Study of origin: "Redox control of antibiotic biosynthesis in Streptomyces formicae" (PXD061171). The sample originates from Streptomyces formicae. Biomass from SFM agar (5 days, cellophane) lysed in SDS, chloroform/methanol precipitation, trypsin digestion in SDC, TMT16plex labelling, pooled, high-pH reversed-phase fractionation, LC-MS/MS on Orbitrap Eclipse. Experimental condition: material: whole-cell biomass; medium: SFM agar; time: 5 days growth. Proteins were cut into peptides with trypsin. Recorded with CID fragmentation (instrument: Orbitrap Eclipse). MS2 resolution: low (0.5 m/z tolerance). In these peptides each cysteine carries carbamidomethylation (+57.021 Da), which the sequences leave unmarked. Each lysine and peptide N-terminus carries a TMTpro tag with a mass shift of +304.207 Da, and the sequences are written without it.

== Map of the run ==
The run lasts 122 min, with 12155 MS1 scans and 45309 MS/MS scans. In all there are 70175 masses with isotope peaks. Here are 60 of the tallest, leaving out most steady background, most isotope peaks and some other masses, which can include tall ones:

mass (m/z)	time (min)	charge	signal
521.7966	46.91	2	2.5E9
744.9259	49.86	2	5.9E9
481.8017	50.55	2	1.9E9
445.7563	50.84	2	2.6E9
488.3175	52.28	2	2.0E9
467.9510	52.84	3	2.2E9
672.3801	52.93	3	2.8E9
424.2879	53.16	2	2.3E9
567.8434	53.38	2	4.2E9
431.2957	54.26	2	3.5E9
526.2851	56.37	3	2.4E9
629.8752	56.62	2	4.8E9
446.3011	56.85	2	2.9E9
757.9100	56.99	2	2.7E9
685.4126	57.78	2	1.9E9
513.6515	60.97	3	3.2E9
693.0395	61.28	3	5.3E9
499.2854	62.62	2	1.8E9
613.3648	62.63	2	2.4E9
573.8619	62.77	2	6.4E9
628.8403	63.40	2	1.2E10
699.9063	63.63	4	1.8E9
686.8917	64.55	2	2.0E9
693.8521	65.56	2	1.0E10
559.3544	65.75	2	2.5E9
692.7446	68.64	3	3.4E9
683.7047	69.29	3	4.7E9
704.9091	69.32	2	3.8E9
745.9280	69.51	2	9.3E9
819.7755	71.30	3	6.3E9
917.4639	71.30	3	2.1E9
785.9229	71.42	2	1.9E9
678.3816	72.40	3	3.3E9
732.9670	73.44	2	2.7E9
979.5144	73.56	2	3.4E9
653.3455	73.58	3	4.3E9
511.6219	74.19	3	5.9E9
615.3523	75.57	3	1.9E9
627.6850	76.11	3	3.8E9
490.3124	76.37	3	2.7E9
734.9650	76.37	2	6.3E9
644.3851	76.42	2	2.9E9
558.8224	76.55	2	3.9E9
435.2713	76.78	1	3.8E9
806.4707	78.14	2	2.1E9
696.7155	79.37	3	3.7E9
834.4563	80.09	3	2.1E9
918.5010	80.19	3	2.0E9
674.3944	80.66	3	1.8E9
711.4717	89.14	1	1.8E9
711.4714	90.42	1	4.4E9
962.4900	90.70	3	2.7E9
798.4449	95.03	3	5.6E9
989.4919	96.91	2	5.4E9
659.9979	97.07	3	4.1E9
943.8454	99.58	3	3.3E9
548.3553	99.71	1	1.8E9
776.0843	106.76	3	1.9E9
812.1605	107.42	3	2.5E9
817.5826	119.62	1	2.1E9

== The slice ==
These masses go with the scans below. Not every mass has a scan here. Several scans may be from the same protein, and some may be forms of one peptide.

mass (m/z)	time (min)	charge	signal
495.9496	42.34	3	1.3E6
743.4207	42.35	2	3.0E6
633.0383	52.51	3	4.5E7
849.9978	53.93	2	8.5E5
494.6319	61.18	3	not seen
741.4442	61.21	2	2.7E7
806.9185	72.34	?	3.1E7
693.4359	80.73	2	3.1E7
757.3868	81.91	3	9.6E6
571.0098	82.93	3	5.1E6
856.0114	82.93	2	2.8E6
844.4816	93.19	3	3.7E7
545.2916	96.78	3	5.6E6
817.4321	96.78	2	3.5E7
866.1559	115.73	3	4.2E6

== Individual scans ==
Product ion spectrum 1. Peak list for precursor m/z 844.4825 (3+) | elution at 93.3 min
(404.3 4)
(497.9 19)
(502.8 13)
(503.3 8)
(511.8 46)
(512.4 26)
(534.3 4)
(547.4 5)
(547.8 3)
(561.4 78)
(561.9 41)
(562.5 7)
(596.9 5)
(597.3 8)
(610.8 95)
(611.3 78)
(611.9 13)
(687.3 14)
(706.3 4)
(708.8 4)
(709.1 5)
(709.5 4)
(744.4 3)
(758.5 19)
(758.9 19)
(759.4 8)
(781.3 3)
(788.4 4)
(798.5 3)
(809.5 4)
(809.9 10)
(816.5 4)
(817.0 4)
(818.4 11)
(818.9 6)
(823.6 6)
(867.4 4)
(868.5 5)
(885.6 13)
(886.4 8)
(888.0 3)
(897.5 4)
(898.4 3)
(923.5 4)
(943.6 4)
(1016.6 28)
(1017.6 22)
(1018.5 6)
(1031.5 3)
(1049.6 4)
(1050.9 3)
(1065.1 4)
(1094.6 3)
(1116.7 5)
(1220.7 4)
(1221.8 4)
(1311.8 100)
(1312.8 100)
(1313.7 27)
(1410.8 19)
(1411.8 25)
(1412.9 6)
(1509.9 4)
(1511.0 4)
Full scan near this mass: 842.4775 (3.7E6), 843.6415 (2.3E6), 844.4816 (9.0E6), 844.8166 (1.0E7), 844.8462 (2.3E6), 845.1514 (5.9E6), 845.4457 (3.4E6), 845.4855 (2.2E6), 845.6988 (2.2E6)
Proposed sequence: VGPEPTHVVPVVPAAAVFDLGR, 0.90
Source protein: Putative hydrolase (KY5_3400, A0A291QA30)
Assigned peaks:
404.3  b1
502.8  b7-H2O++
511.8  b7++
561.4  b8++
610.8  b9++
687.3  b4
706.3  y6
709.1  b11++
758.9  b12++
885.6  b6
886.4  b6 isotope
1016.6  y10
1017.6  y10 isotope
1220.7  b9
1311.8  y13
1312.8  y13 isotope
1410.8  y14
1509.9  y15
1511.0  y15 isotope

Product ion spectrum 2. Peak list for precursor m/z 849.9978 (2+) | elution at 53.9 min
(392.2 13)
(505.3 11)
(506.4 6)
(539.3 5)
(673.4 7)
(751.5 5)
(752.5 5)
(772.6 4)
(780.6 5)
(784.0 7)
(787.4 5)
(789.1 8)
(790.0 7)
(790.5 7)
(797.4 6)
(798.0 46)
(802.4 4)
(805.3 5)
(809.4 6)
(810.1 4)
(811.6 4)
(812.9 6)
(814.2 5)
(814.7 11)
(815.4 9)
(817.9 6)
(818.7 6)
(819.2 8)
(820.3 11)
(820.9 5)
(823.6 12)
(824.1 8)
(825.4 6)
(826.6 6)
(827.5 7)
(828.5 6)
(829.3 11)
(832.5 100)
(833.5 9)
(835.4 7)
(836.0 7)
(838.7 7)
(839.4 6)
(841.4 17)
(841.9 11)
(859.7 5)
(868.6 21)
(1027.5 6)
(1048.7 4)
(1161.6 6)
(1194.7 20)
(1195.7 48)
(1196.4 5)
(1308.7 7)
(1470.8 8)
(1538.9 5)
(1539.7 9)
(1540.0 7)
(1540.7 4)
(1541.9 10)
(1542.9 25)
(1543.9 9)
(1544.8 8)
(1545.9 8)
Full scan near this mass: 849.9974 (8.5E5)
Proposed sequence: SLPASTSVNKS, 0.85; alternatively another sequence or form, 0.15
Source protein: Uncharacterized protein (KY5_3090, A0A291Q967)
Assigned peaks:
392.2  b1
505.3  b2
673.4  b4
751.5  y4
838.7  y5
841.9  parent-NH3++
1161.6  b9
1194.7  y9

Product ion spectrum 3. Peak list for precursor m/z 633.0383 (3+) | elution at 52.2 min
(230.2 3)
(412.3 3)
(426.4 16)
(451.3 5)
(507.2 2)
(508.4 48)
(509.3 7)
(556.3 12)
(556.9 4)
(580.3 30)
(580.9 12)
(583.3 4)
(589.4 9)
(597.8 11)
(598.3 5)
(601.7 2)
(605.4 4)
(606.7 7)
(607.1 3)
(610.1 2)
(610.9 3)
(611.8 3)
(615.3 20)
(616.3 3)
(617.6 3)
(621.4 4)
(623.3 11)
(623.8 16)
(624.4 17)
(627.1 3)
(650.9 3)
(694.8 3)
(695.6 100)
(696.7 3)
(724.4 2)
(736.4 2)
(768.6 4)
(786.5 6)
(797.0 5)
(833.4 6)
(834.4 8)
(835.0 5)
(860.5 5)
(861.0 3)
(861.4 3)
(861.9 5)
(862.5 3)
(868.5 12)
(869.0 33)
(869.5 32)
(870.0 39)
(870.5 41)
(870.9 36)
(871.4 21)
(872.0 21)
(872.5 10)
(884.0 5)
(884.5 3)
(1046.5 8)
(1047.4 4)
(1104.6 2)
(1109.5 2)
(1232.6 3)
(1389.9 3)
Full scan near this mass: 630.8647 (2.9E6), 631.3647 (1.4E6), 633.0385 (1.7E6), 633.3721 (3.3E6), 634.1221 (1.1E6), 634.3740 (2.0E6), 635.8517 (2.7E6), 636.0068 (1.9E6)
Proposed sequence: GGKPYYN(deam)GK, 0.99
Source protein: Uncharacterized protein (KY5_3090, A0A291Q967)
Assigned peaks:
426.4  b3++
451.3  y1
508.4  y2
509.3  y2 isotope
556.3  b5++
605.4  y3-H2O
623.3  y3
695.6  b7++
768.6  y8++
786.5  y4
834.4  b3-NH3
1046.5  y6
1047.4  y6 isotope
1389.9  b7

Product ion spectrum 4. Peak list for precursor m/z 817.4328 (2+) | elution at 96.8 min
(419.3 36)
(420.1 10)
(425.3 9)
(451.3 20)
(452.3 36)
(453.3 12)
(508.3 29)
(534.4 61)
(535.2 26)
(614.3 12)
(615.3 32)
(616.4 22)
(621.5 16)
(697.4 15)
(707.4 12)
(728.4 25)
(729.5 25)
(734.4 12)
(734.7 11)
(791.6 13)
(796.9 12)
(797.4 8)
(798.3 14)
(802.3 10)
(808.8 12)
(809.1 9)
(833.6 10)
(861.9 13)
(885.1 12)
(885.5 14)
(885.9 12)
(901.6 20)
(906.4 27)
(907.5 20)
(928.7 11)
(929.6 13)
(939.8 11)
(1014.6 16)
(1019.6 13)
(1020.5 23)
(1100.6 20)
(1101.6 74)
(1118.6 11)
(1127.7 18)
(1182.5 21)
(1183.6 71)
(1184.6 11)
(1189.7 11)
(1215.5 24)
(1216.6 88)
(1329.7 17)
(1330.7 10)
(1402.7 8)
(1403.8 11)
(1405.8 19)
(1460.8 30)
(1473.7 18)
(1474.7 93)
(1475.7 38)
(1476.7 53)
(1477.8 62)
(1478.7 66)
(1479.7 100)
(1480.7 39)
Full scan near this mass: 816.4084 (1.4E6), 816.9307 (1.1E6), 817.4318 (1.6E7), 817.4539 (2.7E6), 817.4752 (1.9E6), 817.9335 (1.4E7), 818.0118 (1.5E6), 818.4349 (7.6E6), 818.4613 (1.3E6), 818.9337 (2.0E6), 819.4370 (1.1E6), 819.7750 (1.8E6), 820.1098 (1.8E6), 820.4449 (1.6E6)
Proposed sequence: FYLSLGDDLMR, 0.99
Source protein: Protein translocase subunit SecA (secA, A0A291Q9L4)
Assigned peaks:
419.3  y3
452.3  b1
453.3  b1 isotope
534.4  y4
535.2  y4 isotope
615.3  b2
728.4  b3
797.4  b4-H2O
802.3  y7-NH3
906.4  y8
907.5  y8 isotope
1019.6  y9
1100.6  b7
1182.5  y10
1215.5  b8

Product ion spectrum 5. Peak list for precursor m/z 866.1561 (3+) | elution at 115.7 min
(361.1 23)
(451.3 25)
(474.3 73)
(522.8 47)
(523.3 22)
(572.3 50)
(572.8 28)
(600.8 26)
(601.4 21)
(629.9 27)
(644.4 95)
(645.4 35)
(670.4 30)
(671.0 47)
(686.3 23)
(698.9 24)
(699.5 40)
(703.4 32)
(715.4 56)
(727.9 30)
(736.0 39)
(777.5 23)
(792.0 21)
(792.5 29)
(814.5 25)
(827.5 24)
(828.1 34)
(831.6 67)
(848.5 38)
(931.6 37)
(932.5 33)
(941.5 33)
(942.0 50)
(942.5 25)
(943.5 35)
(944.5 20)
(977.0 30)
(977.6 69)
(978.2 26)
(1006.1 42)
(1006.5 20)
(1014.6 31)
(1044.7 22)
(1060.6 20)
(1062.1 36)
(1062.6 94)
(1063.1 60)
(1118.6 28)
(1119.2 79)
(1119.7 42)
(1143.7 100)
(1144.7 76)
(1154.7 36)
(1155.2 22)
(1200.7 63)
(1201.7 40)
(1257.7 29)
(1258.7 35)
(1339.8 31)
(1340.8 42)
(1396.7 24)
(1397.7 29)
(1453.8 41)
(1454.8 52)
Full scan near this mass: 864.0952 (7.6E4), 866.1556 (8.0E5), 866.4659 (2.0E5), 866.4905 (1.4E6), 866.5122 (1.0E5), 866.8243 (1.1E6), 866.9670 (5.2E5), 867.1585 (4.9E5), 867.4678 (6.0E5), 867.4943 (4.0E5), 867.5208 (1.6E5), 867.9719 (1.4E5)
Proposed sequence: VDAILDLVGGPDLAEVAGLLADR, 0.99
Source protein: Putative oxidoreductase (KY5_7010c, A0A291QKD2)
Assigned peaks:
361.1  y3
474.3  y4
572.3  b3-H2O or b8++
644.4  y6
645.4  y6 isotope
670.4  y13++
698.9  y14++
703.4  b4
715.4  y7
792.0  b13++
814.5  y8
827.5  b14++
931.6  b6
942.0  b16++
943.5  y9
944.5  y9 isotope
977.0  b17++
1014.6  y10
1044.7  b7
1062.1  b19++
1118.6  b20++
1143.7  b8
1144.7  b8 isotope
1200.7  b9
1201.7  b9 isotope
1257.7  b10
1339.8  y13
1396.7  y14
1453.8  y15

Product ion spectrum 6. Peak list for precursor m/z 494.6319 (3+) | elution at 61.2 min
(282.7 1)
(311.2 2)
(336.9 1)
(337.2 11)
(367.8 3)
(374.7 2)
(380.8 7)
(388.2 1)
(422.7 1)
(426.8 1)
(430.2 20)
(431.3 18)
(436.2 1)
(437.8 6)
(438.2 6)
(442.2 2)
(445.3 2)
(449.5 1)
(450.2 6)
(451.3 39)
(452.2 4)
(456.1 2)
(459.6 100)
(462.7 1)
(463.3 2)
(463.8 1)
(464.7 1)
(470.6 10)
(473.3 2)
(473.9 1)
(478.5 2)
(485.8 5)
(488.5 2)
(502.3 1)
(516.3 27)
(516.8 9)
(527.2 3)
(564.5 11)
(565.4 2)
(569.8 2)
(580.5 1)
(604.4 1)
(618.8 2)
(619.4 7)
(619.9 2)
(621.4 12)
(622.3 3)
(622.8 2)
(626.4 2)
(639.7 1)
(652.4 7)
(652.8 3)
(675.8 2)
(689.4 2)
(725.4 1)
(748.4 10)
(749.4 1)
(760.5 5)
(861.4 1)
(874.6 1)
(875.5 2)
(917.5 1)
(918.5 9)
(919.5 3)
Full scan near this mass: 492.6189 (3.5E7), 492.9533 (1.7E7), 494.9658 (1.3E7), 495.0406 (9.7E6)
Proposed sequence: NAEEIGIK, 0.99
Source protein: Uncharacterized protein (KY5_2737, A0A291Q8E5)
Assigned peaks:
367.8  y4++
451.3  y1
452.2  y1 isotope
459.6  b6++
516.3  b7++
564.5  y2
565.4  y2 isotope
619.4  b3
621.4  y3
622.3  y3 isotope
748.4  b4
749.4  b4 isotope
918.5  b6
919.5  b6 isotope

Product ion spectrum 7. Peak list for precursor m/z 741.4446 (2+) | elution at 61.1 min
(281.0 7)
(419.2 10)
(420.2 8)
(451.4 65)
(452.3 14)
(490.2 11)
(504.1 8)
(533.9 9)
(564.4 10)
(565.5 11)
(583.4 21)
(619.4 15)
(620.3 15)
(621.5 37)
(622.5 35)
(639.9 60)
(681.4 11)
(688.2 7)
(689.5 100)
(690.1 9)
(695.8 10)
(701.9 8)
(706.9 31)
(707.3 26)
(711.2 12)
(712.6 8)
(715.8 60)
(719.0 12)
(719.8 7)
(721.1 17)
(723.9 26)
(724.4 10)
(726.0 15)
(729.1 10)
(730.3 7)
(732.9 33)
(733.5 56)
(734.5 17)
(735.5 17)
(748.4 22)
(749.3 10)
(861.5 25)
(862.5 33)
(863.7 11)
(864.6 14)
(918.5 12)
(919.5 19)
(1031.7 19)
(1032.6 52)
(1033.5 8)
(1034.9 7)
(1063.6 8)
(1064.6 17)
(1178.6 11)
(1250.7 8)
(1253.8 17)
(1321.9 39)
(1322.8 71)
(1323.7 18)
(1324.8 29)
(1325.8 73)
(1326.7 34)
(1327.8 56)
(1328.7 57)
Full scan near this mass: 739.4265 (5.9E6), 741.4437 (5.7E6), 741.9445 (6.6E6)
The same neutral mass as scan 6, at another charge and at about the same time. The peaks in common include that scan's b3, b4, b6, y1, y2 and y3.
Proposed sequence: NAEEIGIK, 0.90
Source protein: Uncharacterized protein (KY5_2737, A0A291Q8E5)
Assigned peaks:
419.2  b1
451.4  y1
452.3  y1 isotope
490.2  b2
564.4  y2
619.4  b3
621.5  y3
732.9  parent-H2O++
748.4  b4
749.3  b4 isotope
861.5  b5
918.5  b6
1031.7  b7
1063.6  y7

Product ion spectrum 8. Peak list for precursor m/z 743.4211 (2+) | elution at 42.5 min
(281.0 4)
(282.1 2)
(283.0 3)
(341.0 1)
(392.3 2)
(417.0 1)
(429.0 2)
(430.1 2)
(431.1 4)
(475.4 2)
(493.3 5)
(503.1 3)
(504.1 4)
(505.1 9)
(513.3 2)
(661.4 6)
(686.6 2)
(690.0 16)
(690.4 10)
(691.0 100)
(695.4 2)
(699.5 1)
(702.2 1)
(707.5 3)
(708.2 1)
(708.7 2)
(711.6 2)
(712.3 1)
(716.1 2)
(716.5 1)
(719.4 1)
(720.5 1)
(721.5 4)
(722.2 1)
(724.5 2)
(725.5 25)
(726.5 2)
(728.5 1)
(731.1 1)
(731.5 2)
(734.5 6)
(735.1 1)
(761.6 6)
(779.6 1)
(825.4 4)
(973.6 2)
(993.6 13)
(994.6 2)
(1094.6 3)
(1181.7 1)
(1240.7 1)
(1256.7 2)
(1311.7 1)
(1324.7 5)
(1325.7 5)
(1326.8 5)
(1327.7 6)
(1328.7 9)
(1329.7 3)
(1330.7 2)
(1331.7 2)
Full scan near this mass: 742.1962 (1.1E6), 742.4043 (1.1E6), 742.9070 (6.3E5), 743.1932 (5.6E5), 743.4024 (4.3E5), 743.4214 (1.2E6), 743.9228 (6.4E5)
Proposed sequence: STPAPQSPAVAR, 0.90
Source protein: Uncharacterized protein (KY5_3090, A0A291Q967)
Assigned peaks:
392.3  b1
493.3  b2
513.3  y5
661.4  b4
734.5  parent-H2O++
825.4  y8
973.6  b7
993.6  y10
994.6  y10 isotope
1094.6  y11
1240.7  b10

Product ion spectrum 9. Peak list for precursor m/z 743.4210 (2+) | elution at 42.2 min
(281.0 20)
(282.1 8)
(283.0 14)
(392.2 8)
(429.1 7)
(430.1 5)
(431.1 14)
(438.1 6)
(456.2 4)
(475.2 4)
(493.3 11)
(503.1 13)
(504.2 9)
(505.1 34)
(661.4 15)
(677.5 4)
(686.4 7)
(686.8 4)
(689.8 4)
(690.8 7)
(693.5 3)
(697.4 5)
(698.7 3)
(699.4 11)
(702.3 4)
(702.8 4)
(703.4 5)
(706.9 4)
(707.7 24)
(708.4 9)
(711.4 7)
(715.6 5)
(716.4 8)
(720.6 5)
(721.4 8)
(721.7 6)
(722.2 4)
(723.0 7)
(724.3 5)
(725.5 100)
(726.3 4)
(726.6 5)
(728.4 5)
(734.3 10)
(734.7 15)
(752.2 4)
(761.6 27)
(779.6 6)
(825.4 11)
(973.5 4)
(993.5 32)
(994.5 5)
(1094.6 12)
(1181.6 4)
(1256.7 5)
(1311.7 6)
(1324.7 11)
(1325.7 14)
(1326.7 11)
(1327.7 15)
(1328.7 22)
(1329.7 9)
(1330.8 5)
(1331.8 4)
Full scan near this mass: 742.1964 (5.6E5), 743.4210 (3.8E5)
The same precursor as scan 8 and at about the same time. Shared peaks include scan 8's b1, b2, b4, b7, y8, y10 and y11.
Proposed sequence: STPAPQSPAVAR, 0.99
Source protein: Uncharacterized protein (KY5_3090, A0A291Q967)
Assigned peaks:
392.2  b1
475.2  b2-H2O
493.3  b2
661.4  b4
711.4  y7-NH3
728.4  y7
734.7  parent-H2O++
825.4  y8
973.5  b7
993.5  y10
994.5  y10 isotope
1094.6  y11
1311.7  b11

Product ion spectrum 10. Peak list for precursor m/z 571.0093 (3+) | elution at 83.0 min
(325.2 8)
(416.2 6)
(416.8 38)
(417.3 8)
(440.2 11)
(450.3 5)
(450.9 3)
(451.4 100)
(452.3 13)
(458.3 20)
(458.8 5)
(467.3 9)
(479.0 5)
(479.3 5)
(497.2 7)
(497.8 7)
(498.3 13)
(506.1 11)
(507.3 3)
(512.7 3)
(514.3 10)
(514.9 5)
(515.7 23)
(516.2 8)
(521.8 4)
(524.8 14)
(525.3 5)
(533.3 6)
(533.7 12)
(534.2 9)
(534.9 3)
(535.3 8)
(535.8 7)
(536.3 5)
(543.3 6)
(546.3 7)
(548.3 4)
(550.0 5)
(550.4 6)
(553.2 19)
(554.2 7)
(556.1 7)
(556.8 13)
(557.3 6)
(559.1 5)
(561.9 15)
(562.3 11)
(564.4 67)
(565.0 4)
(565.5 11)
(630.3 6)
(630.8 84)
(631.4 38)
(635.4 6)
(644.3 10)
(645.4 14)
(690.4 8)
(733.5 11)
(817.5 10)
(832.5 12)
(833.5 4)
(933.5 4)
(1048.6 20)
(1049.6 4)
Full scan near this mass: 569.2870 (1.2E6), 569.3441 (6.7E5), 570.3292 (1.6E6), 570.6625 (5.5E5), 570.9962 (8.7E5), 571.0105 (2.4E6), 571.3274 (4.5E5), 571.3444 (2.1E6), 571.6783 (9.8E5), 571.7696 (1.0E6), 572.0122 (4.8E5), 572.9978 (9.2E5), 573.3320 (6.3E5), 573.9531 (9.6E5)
Proposed sequence: LGEEVTDVLK, 0.99
Source protein: D-amino-acid oxidase (KY5_6957c, A0A291QKJ9)
Assigned peaks:
416.8  b5++
440.2  y5++
451.4  y1
452.3  y1 isotope
458.3  b6-H2O++ or b2-NH3
467.3  b6++
524.8  b7++
564.4  y2
630.8  b9++
733.5  b4
832.5  b5
833.5  b5 isotope
933.5  b6
1048.6  b7
1049.6  b7 isotope

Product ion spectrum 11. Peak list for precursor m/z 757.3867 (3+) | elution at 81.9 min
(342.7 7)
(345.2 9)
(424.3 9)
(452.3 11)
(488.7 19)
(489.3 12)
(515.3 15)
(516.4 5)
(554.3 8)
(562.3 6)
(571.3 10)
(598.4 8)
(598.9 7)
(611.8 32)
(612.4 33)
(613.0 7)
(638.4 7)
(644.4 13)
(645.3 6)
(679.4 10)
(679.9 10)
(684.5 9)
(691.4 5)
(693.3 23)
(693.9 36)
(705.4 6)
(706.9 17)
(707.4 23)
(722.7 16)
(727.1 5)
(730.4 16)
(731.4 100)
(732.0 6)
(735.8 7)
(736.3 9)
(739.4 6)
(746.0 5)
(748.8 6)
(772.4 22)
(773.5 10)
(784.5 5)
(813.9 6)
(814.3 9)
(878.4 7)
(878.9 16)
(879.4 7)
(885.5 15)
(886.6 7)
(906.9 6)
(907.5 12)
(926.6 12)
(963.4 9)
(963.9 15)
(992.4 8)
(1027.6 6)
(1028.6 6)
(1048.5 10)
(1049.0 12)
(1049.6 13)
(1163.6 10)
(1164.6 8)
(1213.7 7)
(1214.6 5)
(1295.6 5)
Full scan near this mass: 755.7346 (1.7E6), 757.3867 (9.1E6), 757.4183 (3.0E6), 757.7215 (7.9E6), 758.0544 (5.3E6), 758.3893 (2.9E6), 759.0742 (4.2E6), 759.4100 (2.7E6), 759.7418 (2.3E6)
Proposed sequence: EHLYEMDYLQEGIGLR, 0.99
Source protein: Protein translocase subunit SecA (secA, A0A291Q9L4)
Assigned peaks:
342.7  b3++
345.2  y3
424.3  b4++
488.7  b5++
515.3  y5
516.4  y5 isotope
571.3  b2
611.8  b7++
644.4  y6
645.3  y6 isotope
684.5  b3 or b8-H2O++
693.3  b8++
772.4  y7
773.5  y7 isotope
814.3  b10++
878.9  b11++
885.5  y8
886.6  y8 isotope
906.9  b12++
963.9  b13++
1049.0  b15++
1163.6  y10
1164.6  y10 isotope

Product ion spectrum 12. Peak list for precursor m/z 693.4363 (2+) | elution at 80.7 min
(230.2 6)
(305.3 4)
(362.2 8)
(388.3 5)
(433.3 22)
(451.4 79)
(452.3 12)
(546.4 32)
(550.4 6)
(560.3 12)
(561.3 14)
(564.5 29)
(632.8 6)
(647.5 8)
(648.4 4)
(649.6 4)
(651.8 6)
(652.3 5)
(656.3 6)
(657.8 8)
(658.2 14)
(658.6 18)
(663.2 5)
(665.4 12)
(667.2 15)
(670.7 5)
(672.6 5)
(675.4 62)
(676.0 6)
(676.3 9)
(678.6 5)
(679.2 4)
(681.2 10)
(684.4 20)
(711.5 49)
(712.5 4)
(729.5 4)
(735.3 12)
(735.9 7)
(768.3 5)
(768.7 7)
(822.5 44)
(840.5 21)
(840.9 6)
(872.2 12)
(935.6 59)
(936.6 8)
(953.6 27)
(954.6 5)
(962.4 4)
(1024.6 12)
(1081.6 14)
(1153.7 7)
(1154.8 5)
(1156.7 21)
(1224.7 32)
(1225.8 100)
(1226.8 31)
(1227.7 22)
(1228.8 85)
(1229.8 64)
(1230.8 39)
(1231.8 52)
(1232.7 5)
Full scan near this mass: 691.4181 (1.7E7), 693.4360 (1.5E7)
Proposed sequence: GALEFIK, 0.99
Source protein: Glycerol uptake operon antiterminator regulatory protein (KY5_0501, A0A291Q1C0)
Assigned peaks:
362.2  b1
433.3  b2 or y1-H2O
451.4  y1
452.3  y1 isotope
546.4  b3
564.5  y2
647.5  a4
675.4  b4
684.4  parent-H2O++
711.5  y3
712.5  y3 isotope
822.5  b5
840.5  y4
935.6  b6
953.6  y5
954.6  y5 isotope
1024.6  y6

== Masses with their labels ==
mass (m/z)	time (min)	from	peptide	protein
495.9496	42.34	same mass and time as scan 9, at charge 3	STPAPQSPAVAR	Uncharacterized protein (A0A291Q967)
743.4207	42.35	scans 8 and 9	STPAPQSPAVAR	Uncharacterized protein (A0A291Q967)
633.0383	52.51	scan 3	GGKPYYN(deam)GK	Uncharacterized protein (A0A291Q967)
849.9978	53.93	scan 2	SLPASTSVNKS	Uncharacterized protein (A0A291Q967)
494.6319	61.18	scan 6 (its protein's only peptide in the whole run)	NAEEIGIK	Uncharacterized protein (A0A291Q8E5) (rests on one peptide)
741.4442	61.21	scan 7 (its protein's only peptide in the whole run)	NAEEIGIK	Uncharacterized protein (A0A291Q8E5) (rests on one peptide)
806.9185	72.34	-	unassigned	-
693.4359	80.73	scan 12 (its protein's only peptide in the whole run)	GALEFIK	Glycerol uptake operon antiterminator regulatory protein (A0A291Q1C0) (rests on one peptide)
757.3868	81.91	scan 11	EHLYEMDYLQEGIGLR	secA
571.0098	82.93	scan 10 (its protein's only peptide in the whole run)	LGEEVTDVLK	D-amino-acid oxidase (A0A291QKJ9) (rests on one peptide)
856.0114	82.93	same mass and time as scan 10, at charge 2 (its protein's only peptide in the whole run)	LGEEVTDVLK	D-amino-acid oxidase (A0A291QKJ9) (rests on one peptide)
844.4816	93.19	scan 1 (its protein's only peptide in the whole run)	VGPEPTHVVPVVPAAAVFDLGR	Putative hydrolase (A0A291QA30) (rests on one peptide)
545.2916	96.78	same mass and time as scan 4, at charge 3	FYLSLGDDLMR	secA
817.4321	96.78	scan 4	FYLSLGDDLMR	secA
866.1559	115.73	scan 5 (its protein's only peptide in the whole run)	VDAILDLVGGPDLAEVAGLLADR	Putative oxidoreductase (A0A291QKD2) (rests on one peptide)

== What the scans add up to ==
- Scans 2, 3, 8 and 9: 3 peptides of Uncharacterized protein (KY5_3090, A0A291Q967). These scans cover residues 34-45, 66-74 and 176-186 of its 220 residues.
- Scans 4 and 11: 2 peptides of Protein translocase subunit SecA (secA, A0A291Q9L4). These scans cover residues 599-609 and 792-807 of its 945 residues.